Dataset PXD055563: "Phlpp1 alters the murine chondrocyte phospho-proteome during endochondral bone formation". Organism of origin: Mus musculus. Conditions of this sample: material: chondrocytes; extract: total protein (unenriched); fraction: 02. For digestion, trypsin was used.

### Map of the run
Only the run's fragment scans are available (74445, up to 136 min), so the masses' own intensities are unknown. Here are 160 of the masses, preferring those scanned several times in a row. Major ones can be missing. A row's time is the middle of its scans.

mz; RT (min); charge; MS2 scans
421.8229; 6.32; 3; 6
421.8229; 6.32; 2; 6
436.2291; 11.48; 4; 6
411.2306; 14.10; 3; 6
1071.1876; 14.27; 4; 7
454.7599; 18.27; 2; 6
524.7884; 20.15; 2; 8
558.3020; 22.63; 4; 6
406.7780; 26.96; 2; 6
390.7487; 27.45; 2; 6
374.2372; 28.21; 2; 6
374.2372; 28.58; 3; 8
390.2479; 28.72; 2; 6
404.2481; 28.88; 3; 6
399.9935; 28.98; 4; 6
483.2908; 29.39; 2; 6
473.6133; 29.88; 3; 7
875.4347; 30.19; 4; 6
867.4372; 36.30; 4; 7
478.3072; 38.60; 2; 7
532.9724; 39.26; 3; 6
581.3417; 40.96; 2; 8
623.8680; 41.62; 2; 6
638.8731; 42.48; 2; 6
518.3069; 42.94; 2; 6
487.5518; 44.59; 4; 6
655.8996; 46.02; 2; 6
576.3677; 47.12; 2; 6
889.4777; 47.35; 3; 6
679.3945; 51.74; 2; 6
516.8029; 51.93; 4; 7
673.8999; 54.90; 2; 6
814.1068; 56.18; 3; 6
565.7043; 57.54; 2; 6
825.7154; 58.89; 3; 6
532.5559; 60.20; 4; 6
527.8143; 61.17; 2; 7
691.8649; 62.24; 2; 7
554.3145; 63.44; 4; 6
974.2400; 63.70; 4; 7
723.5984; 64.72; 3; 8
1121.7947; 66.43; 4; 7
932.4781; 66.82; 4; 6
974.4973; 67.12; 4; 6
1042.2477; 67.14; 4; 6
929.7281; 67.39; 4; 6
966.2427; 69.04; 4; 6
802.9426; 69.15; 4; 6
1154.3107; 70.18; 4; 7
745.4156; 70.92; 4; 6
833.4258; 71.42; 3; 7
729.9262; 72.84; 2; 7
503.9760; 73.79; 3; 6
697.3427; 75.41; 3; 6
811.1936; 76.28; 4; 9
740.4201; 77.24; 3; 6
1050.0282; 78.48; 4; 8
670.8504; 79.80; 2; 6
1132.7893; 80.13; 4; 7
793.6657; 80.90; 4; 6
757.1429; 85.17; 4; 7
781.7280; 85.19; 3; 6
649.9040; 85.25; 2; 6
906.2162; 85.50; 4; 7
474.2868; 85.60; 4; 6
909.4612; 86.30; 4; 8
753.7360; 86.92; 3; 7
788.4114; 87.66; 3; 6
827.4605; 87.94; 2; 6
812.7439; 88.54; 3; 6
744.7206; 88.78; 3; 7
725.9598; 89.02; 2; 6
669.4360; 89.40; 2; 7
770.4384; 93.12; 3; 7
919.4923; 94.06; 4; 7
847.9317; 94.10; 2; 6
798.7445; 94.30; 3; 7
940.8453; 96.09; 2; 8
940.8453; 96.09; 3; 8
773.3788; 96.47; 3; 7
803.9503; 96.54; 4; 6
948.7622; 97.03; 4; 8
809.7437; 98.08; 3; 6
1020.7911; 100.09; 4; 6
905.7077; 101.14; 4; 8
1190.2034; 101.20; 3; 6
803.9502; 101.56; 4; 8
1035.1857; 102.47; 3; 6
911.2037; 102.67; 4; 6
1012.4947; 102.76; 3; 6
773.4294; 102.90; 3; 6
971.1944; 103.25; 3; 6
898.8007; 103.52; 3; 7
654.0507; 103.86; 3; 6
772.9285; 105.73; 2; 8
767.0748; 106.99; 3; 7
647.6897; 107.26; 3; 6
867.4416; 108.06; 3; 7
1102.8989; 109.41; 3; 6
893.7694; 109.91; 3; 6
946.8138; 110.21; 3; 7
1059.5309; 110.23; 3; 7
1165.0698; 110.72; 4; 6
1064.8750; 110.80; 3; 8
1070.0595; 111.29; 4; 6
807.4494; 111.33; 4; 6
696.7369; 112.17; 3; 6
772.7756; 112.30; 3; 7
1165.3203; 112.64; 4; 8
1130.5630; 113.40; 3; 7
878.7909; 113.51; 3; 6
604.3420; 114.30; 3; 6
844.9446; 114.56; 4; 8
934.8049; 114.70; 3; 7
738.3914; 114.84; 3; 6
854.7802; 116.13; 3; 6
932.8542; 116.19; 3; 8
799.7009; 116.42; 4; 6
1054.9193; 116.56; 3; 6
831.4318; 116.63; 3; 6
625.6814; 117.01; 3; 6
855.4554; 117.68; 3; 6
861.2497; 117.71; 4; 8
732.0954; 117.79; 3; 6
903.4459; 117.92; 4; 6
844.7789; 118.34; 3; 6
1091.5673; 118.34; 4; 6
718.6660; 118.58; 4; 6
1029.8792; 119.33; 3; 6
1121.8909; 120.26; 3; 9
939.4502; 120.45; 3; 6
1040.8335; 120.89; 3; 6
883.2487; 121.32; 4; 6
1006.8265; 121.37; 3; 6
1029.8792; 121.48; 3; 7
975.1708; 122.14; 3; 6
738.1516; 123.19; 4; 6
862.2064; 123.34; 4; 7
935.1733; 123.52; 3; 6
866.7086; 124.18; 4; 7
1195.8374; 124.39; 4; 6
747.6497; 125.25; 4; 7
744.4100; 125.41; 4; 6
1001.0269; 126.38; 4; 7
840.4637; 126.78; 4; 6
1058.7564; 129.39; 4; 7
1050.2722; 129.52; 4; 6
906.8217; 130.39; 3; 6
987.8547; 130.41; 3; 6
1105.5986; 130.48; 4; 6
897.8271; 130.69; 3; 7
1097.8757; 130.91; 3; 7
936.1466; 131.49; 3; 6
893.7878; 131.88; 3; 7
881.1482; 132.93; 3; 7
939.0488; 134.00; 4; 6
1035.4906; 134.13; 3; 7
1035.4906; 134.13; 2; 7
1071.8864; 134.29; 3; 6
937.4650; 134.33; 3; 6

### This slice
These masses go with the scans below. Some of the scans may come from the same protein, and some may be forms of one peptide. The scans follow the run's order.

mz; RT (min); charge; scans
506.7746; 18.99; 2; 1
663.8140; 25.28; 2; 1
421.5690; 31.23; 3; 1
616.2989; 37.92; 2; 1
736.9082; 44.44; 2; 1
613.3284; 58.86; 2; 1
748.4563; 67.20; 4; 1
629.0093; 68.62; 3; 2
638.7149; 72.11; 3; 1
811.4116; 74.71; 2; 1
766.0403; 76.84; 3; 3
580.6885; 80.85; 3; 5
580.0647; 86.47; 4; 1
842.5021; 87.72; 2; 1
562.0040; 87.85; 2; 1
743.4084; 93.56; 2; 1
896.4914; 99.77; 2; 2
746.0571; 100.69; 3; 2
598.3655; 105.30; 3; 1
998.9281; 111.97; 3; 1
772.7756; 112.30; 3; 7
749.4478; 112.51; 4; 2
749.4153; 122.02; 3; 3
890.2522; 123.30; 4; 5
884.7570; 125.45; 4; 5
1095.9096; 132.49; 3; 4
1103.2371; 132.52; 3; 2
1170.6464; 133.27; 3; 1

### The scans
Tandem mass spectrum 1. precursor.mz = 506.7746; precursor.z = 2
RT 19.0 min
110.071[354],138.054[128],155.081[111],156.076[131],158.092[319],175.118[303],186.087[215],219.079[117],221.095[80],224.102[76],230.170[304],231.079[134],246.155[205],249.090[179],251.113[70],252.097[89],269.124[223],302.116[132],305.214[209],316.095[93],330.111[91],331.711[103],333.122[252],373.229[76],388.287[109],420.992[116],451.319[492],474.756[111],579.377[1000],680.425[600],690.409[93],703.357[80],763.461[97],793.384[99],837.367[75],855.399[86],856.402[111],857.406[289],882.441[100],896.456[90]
Top hit: NAM(ox)TAGK(tmtpro) (90%)
Fragment ions:
579.38	y3+
680.43	y4+
451.32	y1+
158.09	a2+
333.12	b3+
269.12	b3-CH4SO+
186.09	b2+
305.21	whole tag
249.09	int(M(ox)T)
231.08	int(M(ox)T-H2O)
219.08	int(AM(ox))
331.71	y4-H2O++
763.46	y5-CH4SO+
316.10	b3-NH3+
221.10	int(M(ox)T-CO)

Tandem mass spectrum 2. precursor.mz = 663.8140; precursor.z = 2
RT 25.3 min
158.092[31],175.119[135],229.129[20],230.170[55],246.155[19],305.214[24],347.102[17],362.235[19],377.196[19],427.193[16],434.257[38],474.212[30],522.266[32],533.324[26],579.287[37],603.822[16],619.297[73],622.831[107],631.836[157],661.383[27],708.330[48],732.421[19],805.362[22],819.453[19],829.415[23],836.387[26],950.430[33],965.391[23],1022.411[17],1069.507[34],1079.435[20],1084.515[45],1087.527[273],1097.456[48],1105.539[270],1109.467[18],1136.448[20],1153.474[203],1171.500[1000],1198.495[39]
Top hit: (tmtpro)-GC(cam)GEQNMAR (99%)
Fragment ions:
175.12	y1+
619.30	y5+
708.33	b4+
579.29	b3+
950.43	b6+
522.27	b2+
158.09	y1-NH3+
474.21	y4-NH3+
836.39	b5+
305.21	whole tag
965.39	y8+
805.36	y7+
229.13	y2-NH3+
246.16	y2+
377.20	y3+
362.24	b1+

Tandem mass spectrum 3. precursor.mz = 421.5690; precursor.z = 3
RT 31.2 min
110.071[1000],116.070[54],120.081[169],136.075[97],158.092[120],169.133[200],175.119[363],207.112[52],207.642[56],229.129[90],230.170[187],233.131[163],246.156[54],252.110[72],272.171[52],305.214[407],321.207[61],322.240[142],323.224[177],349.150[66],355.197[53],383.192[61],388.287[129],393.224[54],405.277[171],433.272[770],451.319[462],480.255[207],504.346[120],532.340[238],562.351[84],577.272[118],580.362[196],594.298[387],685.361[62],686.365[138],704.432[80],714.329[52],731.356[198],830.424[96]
Top hit: (tmtpro)-QVHNSFAR (99%)
Fragment ions:
110.07	H immonium
433.27	b1+
305.21	whole tag
594.30	y5+
175.12	y1+
532.34	b2+
480.26	y4+
731.36	y6+
405.28	a1+
120.08	F immonium
158.09	y1-NH3+
504.35	a2+
577.27	y5-NH3+
830.42	y7+
229.13	y2-NH3+
252.11	int(HN)
349.15	int(NSF)
246.16	y2+
393.22	y3+
714.33	y6-NH3+

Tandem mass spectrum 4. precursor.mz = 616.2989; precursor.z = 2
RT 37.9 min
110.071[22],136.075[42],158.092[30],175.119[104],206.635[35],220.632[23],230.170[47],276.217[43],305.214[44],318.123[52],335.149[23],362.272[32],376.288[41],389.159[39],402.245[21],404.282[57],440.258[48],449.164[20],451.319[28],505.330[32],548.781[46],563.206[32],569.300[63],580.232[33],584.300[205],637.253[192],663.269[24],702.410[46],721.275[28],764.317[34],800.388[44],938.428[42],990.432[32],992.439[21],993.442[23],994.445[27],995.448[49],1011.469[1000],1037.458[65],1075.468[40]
Top hit: (tmtpro)-VTM(ox)NMC(cam)R (90%)
Fragment ions:
584.30	p-CH4SO++
175.12	y1+
404.28	b1+
318.12	y2-NH3+
702.41	b4-CH4SO+
305.21	whole tag
376.29	a1+
764.32	y6-CH4SO+
580.23	y4+
505.33	b2+
563.21	y4-NH3+
158.09	y1-NH3+
663.27	y5-CH4SO+
335.15	y2+
449.16	y3-NH3+

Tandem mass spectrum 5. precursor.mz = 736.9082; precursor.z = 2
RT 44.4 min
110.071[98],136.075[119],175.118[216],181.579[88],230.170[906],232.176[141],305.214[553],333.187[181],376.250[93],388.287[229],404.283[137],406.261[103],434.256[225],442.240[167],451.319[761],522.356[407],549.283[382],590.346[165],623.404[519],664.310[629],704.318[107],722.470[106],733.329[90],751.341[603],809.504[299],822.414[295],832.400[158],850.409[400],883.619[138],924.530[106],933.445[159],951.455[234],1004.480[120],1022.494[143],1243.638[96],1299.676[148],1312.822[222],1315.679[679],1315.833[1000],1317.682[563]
Top hit: (tmtpro)-EDDSVTAK(tmtpro) (99%)
Fragment ions:
451.32	y1+
664.31	b3+
751.34	b4+
305.21	whole tag
623.40	y3+
522.36	y2+
850.41	b5+
549.28	b2+
809.50	y5+
822.41	a5+
951.46	b6+
434.26	b1+
933.45	b6-H2O+
832.40	b5-H2O+
1022.49	b7+
1004.48	b7-H2O+
924.53	y6+
722.47	y4+
406.26	a1+
733.33	b4-H2O+

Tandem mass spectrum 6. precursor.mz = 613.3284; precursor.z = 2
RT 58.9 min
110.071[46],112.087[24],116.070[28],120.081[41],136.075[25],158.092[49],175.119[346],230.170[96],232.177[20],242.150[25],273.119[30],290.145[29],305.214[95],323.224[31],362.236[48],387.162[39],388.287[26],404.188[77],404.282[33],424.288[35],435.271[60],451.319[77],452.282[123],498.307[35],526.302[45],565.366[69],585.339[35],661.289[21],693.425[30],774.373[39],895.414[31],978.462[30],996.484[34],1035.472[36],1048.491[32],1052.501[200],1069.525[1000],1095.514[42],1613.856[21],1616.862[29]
Top hit: (tmtpro)-FLQENDR (99%)
Fragment ions:
175.12	y1+
452.28	b1+
305.21	whole tag
404.19	y3+
565.37	b2+
158.09	y1-NH3+
120.08	F immonium
387.16	y3-NH3+
774.37	y6+
424.29	a1+
273.12	y2-NH3+
693.43	b3+
290.15	y2+
112.09	R-NH3 immonium
661.29	y5+

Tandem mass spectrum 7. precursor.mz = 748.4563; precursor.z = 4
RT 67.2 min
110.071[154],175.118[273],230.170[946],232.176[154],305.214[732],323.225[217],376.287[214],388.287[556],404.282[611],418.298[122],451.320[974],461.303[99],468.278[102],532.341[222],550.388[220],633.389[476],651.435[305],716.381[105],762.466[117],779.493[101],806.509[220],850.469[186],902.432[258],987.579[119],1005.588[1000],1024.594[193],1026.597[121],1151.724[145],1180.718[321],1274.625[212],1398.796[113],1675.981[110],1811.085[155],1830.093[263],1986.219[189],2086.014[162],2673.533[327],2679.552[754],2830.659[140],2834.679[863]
Top hit: (tmtpro)-VQTDK(tmtpro)PIYK(tmtpro)PEQTVK(tmtpro) (99%)
Fragment ions:
1005.59	y6+
451.32	y1+
305.21	whole tag
404.28	b1+
633.39	b3+
1180.72	b5+
651.44	y3+
532.34	b2+
806.51	int(K(tmtpro)PIY)
550.39	y2+
376.29	a1+
1986.22	b9+
1811.09	y10+
987.58	y6-H2O+
762.47	y4-NH3+
779.49	y4+

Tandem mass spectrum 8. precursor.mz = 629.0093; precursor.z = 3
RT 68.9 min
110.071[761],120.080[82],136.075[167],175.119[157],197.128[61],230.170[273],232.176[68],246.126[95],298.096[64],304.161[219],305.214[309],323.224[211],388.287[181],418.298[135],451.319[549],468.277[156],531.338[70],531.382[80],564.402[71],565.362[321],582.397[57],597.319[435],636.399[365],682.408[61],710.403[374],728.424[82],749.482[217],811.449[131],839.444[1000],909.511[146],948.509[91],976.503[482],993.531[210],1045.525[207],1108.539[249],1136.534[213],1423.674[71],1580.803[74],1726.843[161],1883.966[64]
Top hit: (tmtpro)-YEIEHC(cam)LANK(tmtpro) (99%)
Fragment ions:
839.44	b4+
110.07	H immonium
451.32	y1+
976.50	b5+
597.32	b2+
710.40	b3+
636.40	y3+
565.36	y2+
305.21	whole tag
1108.54	a6+
749.48	y4+
1136.53	b6+
136.08	Y immonium
468.28	b1+
909.51	y5+
811.45	a4+
948.51	a5+
298.10	int(HC(cam))
682.41	a3+

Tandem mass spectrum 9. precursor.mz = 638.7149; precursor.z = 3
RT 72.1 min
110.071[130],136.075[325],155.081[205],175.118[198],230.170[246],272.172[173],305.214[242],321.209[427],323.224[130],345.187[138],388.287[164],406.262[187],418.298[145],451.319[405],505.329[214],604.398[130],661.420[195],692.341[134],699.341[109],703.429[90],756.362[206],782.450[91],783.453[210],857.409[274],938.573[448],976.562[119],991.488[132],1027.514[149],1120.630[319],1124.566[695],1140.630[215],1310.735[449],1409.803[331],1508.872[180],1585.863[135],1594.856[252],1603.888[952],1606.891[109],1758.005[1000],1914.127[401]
Top hit: (tmtpro)-TVVGLSDAYK(tmtpro)PR (99%)
Fragment ions:
1310.74	y9+
938.57	y5+
1914.13	p+
1409.80	y10+
136.08	Y immonium
305.21	whole tag
1140.63	y7+
505.33	b2+
175.12	y1+
661.42	b4+
406.26	b1+
1508.87	y11+
272.17	y2+
604.40	b3+
976.56	b7+

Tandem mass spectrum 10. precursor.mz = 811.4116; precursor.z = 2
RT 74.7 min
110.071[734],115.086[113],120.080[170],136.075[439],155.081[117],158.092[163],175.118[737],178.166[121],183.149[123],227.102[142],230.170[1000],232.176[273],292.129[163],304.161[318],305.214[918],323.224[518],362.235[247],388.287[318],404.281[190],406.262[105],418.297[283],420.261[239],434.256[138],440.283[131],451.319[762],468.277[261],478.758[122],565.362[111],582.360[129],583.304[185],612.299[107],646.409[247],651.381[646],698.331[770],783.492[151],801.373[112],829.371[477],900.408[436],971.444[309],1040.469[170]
Top hit: no reliable match

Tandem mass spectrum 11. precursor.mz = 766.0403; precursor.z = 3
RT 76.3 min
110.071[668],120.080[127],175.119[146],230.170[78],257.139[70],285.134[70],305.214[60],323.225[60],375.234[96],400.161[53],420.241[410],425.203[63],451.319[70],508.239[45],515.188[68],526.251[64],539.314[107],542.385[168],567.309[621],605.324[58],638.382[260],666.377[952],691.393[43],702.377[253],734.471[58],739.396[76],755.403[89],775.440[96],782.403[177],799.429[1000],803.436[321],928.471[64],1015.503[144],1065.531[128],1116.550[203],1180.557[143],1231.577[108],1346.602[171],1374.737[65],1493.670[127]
Top hit: (tmtpro)-DFVHFDDTSEPPTETVR (99%)
Fragment ions:
799.43	y7+
666.38	b3+
110.07	H immonium
567.31	b2+
420.24	b1+
803.44	b4+
638.38	a3+
702.38	y6+
1116.55	y10+
782.40	y7-NH3+
1346.60	y12+
175.12	y1+
1015.50	y9+
1180.56	b7+
1065.53	b6+
1493.67	y13+
120.08	F immonium
1231.58	y11+
539.31	a2+
375.23	y3+
775.44	a4+
285.13	int(HF)
257.14	int(HF-CO)
515.19	int(HFDD)
526.25	int(PPTET)
928.47	y8+
425.20	int(EPPT)
305.21	whole tag
605.32	y5+
400.16	int(HFD)

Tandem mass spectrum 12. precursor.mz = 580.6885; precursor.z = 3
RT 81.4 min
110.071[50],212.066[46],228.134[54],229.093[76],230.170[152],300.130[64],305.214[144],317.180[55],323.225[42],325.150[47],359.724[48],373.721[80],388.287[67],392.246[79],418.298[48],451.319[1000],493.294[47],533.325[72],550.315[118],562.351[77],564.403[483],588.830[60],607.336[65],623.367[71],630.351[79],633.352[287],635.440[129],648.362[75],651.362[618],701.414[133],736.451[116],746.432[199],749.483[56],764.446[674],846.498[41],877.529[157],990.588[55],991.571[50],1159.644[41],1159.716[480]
Top hit: (tmtpro)-STGTLLNNAIK(tmtpro) (99%)
Fragment ions:
451.32	y1+
764.45	b5+
651.36	b4+
564.40	y2+
633.35	b4-H2O+
746.43	b5-H2O+
877.53	b6+
305.21	whole tag
635.44	y3+
550.32	b3+
736.45	a5+
392.25	b1+
229.09	int(NN)
623.37	a4+
300.13	int(NNA)
749.48	y4+
228.13	int(LN)
991.57	b7+
493.29	b2+
846.50	y5-NH3+

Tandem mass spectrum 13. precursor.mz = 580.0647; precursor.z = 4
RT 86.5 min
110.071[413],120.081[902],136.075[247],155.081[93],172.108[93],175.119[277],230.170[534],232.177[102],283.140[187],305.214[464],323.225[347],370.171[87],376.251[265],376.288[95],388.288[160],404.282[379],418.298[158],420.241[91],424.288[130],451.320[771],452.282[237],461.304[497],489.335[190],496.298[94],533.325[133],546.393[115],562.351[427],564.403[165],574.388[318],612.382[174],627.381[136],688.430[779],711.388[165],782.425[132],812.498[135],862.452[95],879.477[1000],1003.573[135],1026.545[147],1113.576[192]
Top hit: (tmtpro)-VGLNFSPGQSFPASQAHLR (99%)
Fragment ions:
879.48	y8+
120.08	F immonium
688.43	b4+
461.30	b2+
305.21	whole tag
110.07	H immonium
404.28	b1+
574.39	b3+
175.12	y1+
1113.58	y10+
283.14	int(PGQ)
711.39	y6+
1026.55	y9+
782.43	y7+
546.39	a3+
376.29	a1+
862.45	y8-NH3+
496.30	y4+
155.08	int(PG)
370.17	int(SPGQ)

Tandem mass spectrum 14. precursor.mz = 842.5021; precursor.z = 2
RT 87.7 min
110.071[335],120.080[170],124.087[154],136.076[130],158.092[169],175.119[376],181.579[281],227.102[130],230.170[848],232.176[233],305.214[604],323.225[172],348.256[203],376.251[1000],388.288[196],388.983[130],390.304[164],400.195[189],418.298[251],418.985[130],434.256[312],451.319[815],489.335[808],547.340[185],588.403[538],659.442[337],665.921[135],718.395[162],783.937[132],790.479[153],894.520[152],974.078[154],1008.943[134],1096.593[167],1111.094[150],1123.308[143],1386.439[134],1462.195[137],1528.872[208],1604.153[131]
Top hit: (tmtpro)-ALVAMNESLK(tmtpro) (99%)
Fragment ions:
376.25	b1+
451.32	y1+
489.34	b2+
305.21	whole tag
588.40	b3+
659.44	b4+
348.26	a1+
1096.59	y7+
790.48	b5+
894.52	y5+

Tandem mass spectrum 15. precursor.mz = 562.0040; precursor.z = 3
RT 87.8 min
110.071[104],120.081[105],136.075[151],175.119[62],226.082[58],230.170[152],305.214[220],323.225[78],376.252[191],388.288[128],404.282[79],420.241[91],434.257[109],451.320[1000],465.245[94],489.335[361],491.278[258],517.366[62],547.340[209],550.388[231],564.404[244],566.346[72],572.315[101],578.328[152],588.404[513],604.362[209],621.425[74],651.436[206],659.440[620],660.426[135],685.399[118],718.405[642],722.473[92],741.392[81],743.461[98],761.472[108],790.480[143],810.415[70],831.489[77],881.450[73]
The same neutral mass as scan 14, in a different charge state and at about the same time. Recurring here: that scan's b1+, b2+, b3+, b4+, b5+ and y1+.
Top hit: (tmtpro)-ALVAMNESLK(tmtpro) (99%)
Fragment ions:
451.32	y1+
659.44	b4+
588.40	b3+
489.34	b2+
564.40	y2+
305.21	whole tag
651.44	y3+
376.25	b1+
790.48	b5+
Probable co-eluting peptide: (tmtpro)-DALNIETAVK(tmtpro) [z=3] - b2+ 491.28, y2+ 550.39, b3+ 604.36, y3+ 621.43, b4+ 718.41, y4+ 722.47, b5+ 831.49

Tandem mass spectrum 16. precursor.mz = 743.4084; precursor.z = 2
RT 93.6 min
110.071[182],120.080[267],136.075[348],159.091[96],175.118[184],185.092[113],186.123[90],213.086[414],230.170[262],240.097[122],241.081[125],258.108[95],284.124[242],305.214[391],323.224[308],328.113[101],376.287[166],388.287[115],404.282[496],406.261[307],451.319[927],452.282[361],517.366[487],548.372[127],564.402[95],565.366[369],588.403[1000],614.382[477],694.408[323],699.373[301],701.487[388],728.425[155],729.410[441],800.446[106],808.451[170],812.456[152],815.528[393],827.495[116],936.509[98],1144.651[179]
Top hit: unidentified

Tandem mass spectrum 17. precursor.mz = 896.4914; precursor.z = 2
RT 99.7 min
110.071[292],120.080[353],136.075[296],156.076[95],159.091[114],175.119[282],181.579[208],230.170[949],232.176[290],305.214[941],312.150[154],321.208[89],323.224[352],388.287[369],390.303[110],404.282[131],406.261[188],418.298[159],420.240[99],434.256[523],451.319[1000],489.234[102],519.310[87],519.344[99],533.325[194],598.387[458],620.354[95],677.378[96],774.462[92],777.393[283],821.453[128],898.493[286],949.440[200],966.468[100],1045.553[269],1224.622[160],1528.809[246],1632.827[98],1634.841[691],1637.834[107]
Top hit: none found

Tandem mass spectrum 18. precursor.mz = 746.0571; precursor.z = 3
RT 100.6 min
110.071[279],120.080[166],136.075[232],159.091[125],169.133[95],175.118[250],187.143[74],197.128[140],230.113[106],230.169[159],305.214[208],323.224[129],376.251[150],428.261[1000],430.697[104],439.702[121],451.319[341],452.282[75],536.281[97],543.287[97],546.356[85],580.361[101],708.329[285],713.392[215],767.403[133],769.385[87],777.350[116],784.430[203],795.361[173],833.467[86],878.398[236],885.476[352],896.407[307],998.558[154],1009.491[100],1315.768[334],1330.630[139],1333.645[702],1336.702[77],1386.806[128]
Top hit: (tmtpro)-AC(cam)GDSTLTQITAGLDPVGR (99%)
Fragment ions:
428.26	y4+
885.48	y9+
896.41	b6+
708.33	b4+
175.12	y1+
878.40	b6-H2O+
713.39	y7+
305.21	whole tag
784.43	y8+
795.36	b5+
998.56	y10+
376.25	b1+
197.13	int(PV)
767.40	y8-NH3+
777.35	b5-H2O+
230.11	int(TQ)
1009.49	b7+
536.28	b2+
543.29	y5+
169.13	int(PV-CO)

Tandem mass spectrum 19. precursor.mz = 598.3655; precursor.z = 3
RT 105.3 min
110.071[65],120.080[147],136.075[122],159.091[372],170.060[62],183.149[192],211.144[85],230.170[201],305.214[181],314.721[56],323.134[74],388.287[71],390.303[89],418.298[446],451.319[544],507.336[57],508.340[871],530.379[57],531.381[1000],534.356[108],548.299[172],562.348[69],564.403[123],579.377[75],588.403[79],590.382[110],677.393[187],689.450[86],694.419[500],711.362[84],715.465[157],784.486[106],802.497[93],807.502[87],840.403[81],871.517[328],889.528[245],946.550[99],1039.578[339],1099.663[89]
Top hit: (tmtpro)-LLPSSSPLWGK(tmtpro) (99%)
Fragment ions:
531.38	b2+
508.34	y2+
451.32	y1+
694.42	y3+
418.30	b1+
159.09	W immonium
871.52	b6-H2O+
889.53	b6+
183.15	int(LP-CO)
677.39	y3-NH3+
305.21	whole tag
715.47	b4+
784.49	b5-H2O+
802.50	b5+
1099.66	b8+
390.30	a1+
807.50	y4+
211.14	int(LP)

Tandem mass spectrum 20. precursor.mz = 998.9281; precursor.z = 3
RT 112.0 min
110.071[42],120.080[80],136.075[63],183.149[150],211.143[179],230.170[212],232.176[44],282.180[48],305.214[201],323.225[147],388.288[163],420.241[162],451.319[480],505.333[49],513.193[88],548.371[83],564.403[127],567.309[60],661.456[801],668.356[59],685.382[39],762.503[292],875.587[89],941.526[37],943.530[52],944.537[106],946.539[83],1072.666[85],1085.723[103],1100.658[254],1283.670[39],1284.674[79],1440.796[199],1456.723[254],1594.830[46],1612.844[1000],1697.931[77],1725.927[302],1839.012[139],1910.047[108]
Top hit: (tmtpro)-DFTK(tmtpro)PQDGDIIAPLITPLK(tmtpro) (99%)
Fragment ions:
1612.84	b9+
661.46	y3+
451.32	y1+
1725.93	b10+
762.50	y4+
1100.66	b4+
305.21	whole tag
1440.80	b7+
211.14	int(PL)
420.24	b1+
183.15	int(PL-CO)
1839.01	b11+
564.40	y2+
1910.05	b12+
1085.72	y7+
875.59	y5+
513.19	int(PQDGD)
1072.67	a4+
120.08	F immonium
1697.93	a10+
567.31	b2+
668.36	b3+
282.18	int(IAP)
1594.83	b9-H2O+

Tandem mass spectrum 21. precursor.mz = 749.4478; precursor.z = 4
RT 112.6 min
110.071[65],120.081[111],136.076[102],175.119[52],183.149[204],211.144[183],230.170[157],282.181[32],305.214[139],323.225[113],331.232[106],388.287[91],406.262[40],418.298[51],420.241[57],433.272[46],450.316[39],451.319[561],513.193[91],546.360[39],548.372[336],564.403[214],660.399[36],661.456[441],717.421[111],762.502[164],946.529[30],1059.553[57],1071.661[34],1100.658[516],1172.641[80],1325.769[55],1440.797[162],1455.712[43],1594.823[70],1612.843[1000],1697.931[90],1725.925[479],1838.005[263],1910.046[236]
Same neutral mass as scan 20, at another charge. Shared peaks include that scan's b7+, b9+, b10+, b12+, y1+, y2+, y3+ and y4+.
Top hit: (tmtpro)-DFTK(tmtpro)PQDGDIIAPLITPLK(tmtpro) (99%)
Fragment ions:
1612.84	b9+
451.32	y1+
1100.66	b4+
1725.93	b10+
661.46	y3+
1910.05	b12+
564.40	y2+
183.15	int(PL-CO)
211.14	int(PL)
762.50	y4+
1440.80	b7+
305.21	whole tag
120.08	F immonium
331.23	y3++
513.19	int(PQDGD)
1697.93	a10+
1594.82	b9-H2O+
420.24	b1+
1325.77	b6+
282.18	int(IAP)
946.53	b12-H2O++

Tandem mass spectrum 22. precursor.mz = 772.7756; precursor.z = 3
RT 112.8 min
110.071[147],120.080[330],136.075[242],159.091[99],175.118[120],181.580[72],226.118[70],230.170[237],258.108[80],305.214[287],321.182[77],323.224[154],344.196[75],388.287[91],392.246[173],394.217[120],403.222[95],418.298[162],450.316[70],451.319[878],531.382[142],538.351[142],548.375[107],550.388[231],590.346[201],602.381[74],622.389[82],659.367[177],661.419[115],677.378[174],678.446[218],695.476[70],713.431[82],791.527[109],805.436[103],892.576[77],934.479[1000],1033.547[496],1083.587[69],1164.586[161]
Top hit: (tmtpro)-SPTSQEVMFLTIQVK(tmtpro) (99%)
Fragment ions:
934.48	b6+
451.32	y1+
1033.55	b7+
120.08	F immonium
305.21	whole tag
550.39	y2+
678.45	y3+
590.35	b3+
659.37	b4-H2O+
677.38	b4+
392.25	b1+
1164.59	b8+
661.42	y3-NH3+
791.53	y4+
805.44	b5+
258.11	int(QE)
892.58	y5+

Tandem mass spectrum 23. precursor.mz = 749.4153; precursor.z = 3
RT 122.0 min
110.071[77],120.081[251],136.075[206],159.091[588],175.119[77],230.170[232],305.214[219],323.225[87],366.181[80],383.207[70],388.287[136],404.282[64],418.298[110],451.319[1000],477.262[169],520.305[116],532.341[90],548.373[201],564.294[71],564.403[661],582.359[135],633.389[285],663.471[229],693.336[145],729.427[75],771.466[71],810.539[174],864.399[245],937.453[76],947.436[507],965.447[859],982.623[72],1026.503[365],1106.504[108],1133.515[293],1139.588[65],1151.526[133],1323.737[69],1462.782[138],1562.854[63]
Top hit: (tmtpro)-GN(deam)SEGNTWLTAFVLK(tmtpro) (98%)
Fragment ions:
451.32	y1+
965.45	b7+
564.40	y2+
159.09	W immonium
947.44	b7-H2O+
1133.52	b8-H2O+
120.08	F immonium
864.40	b6+
663.47	y3+
305.21	whole tag
810.54	y4+
477.26	b2+
693.34	b4+
1151.53	b8+
937.45	a7+
982.62	y6+
564.29	b3+

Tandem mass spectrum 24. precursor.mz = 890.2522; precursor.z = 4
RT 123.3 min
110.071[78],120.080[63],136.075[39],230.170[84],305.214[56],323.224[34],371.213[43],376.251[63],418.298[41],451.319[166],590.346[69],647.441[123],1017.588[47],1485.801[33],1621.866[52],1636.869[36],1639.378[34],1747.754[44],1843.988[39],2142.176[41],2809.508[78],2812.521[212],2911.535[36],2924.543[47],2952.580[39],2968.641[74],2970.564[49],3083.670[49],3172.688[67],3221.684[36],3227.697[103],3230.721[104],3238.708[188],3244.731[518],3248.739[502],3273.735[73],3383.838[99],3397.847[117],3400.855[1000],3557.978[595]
Top hit: (tmtpro)-AVDQSVLLMRPEAELSAATVYNLLPVK(tmtpro) plus a sodium ion in place of a proton (+21.982 Da), site not determined (40%); else none of these (60%)
Fragment ions:
3557.98	p+
451.32	y1+
647.44	y3+
2968.64	y24+
590.35	b3+
376.25	b1+
305.21	whole tag
3083.67	y25+
1017.59	b7+
136.08	Y immonium
2911.54	b24+

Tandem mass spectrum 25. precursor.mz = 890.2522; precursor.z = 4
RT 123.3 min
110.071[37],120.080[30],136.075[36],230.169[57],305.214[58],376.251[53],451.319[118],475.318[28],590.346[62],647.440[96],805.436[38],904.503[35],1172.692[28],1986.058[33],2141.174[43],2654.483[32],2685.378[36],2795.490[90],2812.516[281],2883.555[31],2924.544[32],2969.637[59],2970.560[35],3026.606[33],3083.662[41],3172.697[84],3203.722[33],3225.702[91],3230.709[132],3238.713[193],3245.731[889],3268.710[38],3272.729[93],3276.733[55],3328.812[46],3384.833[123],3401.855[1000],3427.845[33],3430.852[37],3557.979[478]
Top hit: (tmtpro)-AVDQSVLLMRPEAELSAATVYNLLPVK(tmtpro), carrying a sodium ion in place of a proton (+21.982 Da) at an undetermined site (40%); else none of these (60%)
Fragment ions:
3557.98	p+
451.32	y1+
647.44	y3+
590.35	b3+
305.21	whole tag
376.25	b1+
2141.17	y17+
3083.66	y25+
805.44	b5+
2685.38	b22+
136.08	Y immonium
904.50	b6+
2654.48	y21+
475.32	b2+

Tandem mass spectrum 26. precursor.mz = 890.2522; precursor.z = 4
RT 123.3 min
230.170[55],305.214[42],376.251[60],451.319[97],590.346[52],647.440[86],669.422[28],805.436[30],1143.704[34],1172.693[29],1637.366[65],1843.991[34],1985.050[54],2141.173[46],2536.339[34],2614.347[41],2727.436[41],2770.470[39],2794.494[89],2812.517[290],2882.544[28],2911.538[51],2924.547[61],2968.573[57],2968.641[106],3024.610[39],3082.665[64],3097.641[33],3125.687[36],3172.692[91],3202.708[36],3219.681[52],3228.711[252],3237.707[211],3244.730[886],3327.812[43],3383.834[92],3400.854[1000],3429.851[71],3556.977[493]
Top hit: unidentified

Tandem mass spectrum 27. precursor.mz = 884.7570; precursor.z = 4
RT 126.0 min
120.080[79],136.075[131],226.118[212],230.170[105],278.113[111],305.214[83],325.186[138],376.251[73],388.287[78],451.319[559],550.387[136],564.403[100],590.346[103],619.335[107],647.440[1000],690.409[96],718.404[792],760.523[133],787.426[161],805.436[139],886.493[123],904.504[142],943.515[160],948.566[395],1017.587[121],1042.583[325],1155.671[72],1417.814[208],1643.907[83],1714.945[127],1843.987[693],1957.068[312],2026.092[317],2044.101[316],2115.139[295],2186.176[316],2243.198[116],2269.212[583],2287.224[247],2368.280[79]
Top hit: (tmtpro)-AVDQSVLLMRPEAELSAATVYNLLPVK(tmtpro) (99%)
Fragment ions:
647.44	y3+
718.40	b4+
1843.99	b14+
2269.21	b19-H2O+
451.32	y1+
2026.09	b16-H2O+
2044.10	b16+
2186.18	b18+
1957.07	b15+
2115.14	b17+
2287.22	b19+
1417.81	b10+
787.43	b5-H2O+
904.50	b6+
805.44	b5+
550.39	y2+
760.52	y4+
136.08	Y immonium
1714.95	b13+
886.49	b6-H2O+
1017.59	b7+
278.11	int(YN)
590.35	b3+
690.41	a4+
305.21	whole tag
1643.91	b12+
2368.28	b20-H2O+
376.25	b1+
Probable co-eluting peptide: (tmtpro)-AADGVPQVIVVLTDGQSEDGFALPSAELK(tmtpro) [z=4] - y2+ 564.40, b4+ 619.34, b7+ 943.52, y6+ 948.57, b8+ 1042.58, b9+ 1155.67

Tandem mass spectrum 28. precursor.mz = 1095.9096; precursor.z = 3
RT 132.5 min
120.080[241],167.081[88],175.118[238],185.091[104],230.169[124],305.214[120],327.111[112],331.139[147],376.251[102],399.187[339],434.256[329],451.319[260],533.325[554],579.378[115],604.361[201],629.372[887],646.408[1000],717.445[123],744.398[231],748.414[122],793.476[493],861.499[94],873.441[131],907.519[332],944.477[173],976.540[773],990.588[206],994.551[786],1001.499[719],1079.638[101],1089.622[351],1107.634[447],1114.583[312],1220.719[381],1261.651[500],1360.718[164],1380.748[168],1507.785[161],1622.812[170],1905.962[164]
Top hit: (tmtpro)-EVIFNSLLC(cam)PSVDFVFLGAEDGGQVLR (99%)
Fragment ions:
646.41	b3+
629.37	y6+
994.55	b6+
976.54	b6-H2O+
1001.50	y10+
533.33	b2+
1261.65	y12+
793.48	b4+
1107.63	b7+
1220.72	b8+
1089.62	b7-H2O+
399.19	int(PSVD)
907.52	b5+
434.26	b1+
1114.58	y11+
120.08	F immonium
175.12	y1+
744.40	y7+
944.48	y9+
1622.81	y15+
1380.75	b9+
1360.72	y13+
1905.96	y18+
1507.79	y14+
873.44	y8+
305.21	whole tag
185.09	int(PS)
1079.64	a7+
167.08	int(PS-H2O)

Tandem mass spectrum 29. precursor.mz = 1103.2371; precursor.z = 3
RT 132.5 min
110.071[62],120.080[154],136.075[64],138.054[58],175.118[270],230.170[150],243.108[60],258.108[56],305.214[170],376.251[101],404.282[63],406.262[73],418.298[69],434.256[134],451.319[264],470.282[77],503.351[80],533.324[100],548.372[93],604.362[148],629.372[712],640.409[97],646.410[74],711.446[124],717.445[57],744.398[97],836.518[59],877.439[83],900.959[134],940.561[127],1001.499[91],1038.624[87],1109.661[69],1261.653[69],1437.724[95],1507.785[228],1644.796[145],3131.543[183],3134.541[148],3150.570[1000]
Top hit: (tmtpro)-EVIFNSLLC(cam)PSVDFVFLGAEDGGQVLR plus a sodium ion in place of a proton (+21.982 Da), site not determined (40%); else none of these (60%)
Fragment ions:
629.37	y6+
175.12	y1+
1507.79	y14+
305.21	whole tag
120.08	F immonium
1644.80	y15+
434.26	b1+
533.32	b2+
744.40	y7+
1437.72	y26++
1001.50	y10+
646.41	b3+
406.26	a1+
1261.65	y12+
243.11	int(GGQ)
258.11	int(GAE)

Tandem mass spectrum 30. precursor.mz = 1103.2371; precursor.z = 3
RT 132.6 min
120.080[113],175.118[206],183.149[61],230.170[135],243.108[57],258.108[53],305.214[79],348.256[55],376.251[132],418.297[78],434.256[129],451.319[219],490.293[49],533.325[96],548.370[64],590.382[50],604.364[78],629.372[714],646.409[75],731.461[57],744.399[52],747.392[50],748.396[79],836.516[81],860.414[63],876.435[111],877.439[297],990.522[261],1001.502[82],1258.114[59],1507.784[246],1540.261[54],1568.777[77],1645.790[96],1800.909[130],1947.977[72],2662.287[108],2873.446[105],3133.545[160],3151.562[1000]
Top hit: (tmtpro)-EVIFNSLLC(cam)PSVDFVFLGAEDGGQVLR + a sodium ion in place of a proton (+21.982 Da) (site open) (40%); else none of these (60%)
Fragment ions:
629.37	y6+
1507.78	y14+
175.12	y1+
1800.91	b13+
434.26	b1+
120.08	F immonium
2662.29	y24+
533.33	b2+
1001.50	y10+
305.21	whole tag
646.41	b3+
1947.98	b14+
1258.11	y23++
243.11	int(GGQ)
258.11	int(GAE)
744.40	y7+

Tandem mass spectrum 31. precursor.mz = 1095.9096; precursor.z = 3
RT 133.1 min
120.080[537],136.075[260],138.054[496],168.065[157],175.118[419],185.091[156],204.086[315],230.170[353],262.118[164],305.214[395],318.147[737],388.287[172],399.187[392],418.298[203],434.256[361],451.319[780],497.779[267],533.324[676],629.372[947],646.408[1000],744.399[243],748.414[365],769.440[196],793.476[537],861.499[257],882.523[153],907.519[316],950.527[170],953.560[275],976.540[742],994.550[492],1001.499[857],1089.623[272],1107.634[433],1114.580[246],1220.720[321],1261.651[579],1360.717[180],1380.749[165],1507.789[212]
Same precursor as scan 28. Recurring here: scan 28's y1+, y6+, y7+, y10+, y11+, y12+, y13+ and y14+.
Top hit: (tmtpro)-EVIFNSLLC(cam)PSVDFVFLGAEDGGQVLR (99%)
Fragment ions:
646.41	b3+
629.37	y6+
1001.50	y10+
976.54	b6-H2O+
533.32	b2+
1261.65	y12+
120.08	F immonium
793.48	b4+
994.55	b6+
1107.63	b7+
175.12	y1+
305.21	whole tag
399.19	int(PSVD)
434.26	b1+
1220.72	b8+
907.52	b5+
1089.62	b7-H2O+
1114.58	y11+
744.40	y7+
1507.79	y14+
1360.72	y13+
1380.75	b9+
262.12	int(FN)
185.09	int(PS)

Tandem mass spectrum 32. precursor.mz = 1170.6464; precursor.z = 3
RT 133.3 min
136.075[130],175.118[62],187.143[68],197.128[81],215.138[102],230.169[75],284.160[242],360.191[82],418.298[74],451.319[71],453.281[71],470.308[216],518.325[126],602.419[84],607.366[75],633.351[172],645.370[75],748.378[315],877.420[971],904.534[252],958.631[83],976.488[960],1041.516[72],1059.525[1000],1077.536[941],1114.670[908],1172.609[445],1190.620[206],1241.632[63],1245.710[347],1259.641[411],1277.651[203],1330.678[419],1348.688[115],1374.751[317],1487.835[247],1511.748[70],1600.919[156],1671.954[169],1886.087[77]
Top hit: (tmtpro)-GGVDDEVTLSAYITIALLEMPLPVTHPVVR (99%)
Fragment ions:
1059.53	b8-H2O+
877.42	b6+
976.49	b7+
1077.54	b8+
1114.67	y10+
1172.61	b9-H2O+
1330.68	b11-H2O+
1259.64	b10-H2O+
1245.71	y11+
1374.75	y12+
748.38	b5+
904.53	y8+
1487.84	y13+
470.31	y4+
1190.62	b9+
1277.65	b10+
633.35	b4+
1671.95	y15+
1600.92	y14+
136.08	Y immonium
518.33	b3+
1348.69	b11+
215.14	int(TL)
197.13	int(PV)
1886.09	y17+
645.37	int(PLPVTH)
607.37	y5+
453.28	y4-NH3+
1511.75	b12+
187.14	int(TL-CO)
175.12	y1+

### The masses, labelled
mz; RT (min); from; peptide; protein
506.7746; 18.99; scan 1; NAM(ox)TAGK(tmtpro); a variant or close relative of Noc2l
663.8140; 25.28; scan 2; (tmtpro)-GC(cam)GEQNMAR; A2M of Bos taurus, a contaminant
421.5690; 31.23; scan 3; (tmtpro)-QVHNSFAR; Uchl5
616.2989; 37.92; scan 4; (tmtpro)-VTM(ox)NMC(cam)R; A2M of Bos taurus, a contaminant
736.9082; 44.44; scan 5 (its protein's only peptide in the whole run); (tmtpro)-EDDSVTAK(tmtpro); Git2 (rests on one peptide)
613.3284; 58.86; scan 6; (tmtpro)-FLQENDR; Noc2l
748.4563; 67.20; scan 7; (tmtpro)-VQTDK(tmtpro)PIYK(tmtpro)PEQTVK(tmtpro); A2M of Bos taurus, a contaminant
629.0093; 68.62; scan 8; (tmtpro)-YEIEHC(cam)LANK(tmtpro); A2M of Bos taurus, a contaminant
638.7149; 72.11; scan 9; (tmtpro)-TVVGLSDAYK(tmtpro)PR; Ccdc93
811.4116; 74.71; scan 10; unknown; -
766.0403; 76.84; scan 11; (tmtpro)-DFVHFDDTSEPPTETVR; A2M of Bos taurus, a contaminant
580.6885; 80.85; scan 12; (tmtpro)-STGTLLNNAIK(tmtpro); A2M of Bos taurus, a contaminant
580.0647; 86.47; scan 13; (tmtpro)-VGLNFSPGQSFPASQAHLR; A2M of Bos taurus, a contaminant
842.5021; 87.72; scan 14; (tmtpro)-ALVAMNESLK(tmtpro); Ccdc93
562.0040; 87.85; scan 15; (tmtpro)-ALVAMNESLK(tmtpro); Ccdc93
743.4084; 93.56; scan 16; unknown; -
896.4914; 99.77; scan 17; unknown; -
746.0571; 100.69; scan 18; (tmtpro)-AC(cam)GDSTLTQITAGLDPVGR; Gnb2
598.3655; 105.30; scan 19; (tmtpro)-LLPSSSPLWGK(tmtpro); Noc2l
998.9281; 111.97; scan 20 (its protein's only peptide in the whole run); (tmtpro)-DFTK(tmtpro)PQDGDIIAPLITPLK(tmtpro); Samhd1 (rests on one peptide)
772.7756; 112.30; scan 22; (tmtpro)-SPTSQEVMFLTIQVK(tmtpro); A2M of Bos taurus, a contaminant
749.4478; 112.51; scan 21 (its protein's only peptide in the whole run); (tmtpro)-DFTK(tmtpro)PQDGDIIAPLITPLK(tmtpro); Samhd1 (rests on one peptide)
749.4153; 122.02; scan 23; (tmtpro)-GN(deam)SEGNTWLTAFVLK(tmtpro); A2M of Bos taurus, a contaminant
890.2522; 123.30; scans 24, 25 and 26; (tmtpro)-AVDQSVLLMRPEAELSAATVYNLLPVK(tmtpro) with a sodium ion in place of a proton (+21.982 Da); the site is not settled (only a guess); A2M of Bos taurus, a contaminant, if the peptide is right
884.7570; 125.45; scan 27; (tmtpro)-AVDQSVLLMRPEAELSAATVYNLLPVK(tmtpro); A2M of Bos taurus, a contaminant
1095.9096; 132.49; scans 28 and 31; (tmtpro)-EVIFNSLLC(cam)PSVDFVFLGAEDGGQVLR; A2M of Bos taurus, a contaminant
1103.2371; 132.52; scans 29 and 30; (tmtpro)-EVIFNSLLC(cam)PSVDFVFLGAEDGGQVLR plus a sodium ion in place of a proton (+21.982 Da), site not determined (only a guess); A2M of Bos taurus, a contaminant, if the peptide is right
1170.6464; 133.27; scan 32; (tmtpro)-GGVDDEVTLSAYITIALLEMPLPVTHPVVR; A2M of Bos taurus, a contaminant

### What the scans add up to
- Scans 1, 6 and 19: 3 peptides of Nucleolar complex protein 2 homolog (Noc2l, Q9WV70) or of its close relatives.
- Scans 2, 4, 7, 8, 11, 12, 13, 22, 23, 27, 28, 31 and 32: 12 peptides of Alpha-2-macroglobulin (A2M, Q7SIH1, Bos taurus), a common contaminant. These scans cover residues 94-108, 131-145, 264-270, 558-586, 599-625, 718-734, 914-940, 1008-1016, 1070-1084 and 1119-1159 of its 1510 residues. Scans 24, 25, 29 and 30 may belong here too.
- Scans 9, 14 and 15: 2 peptides of Coiled-coil domain-containing protein 93 (Ccdc93, Q7TQK5). These scans cover residues 168-179 and 388-397 of its 629 residues.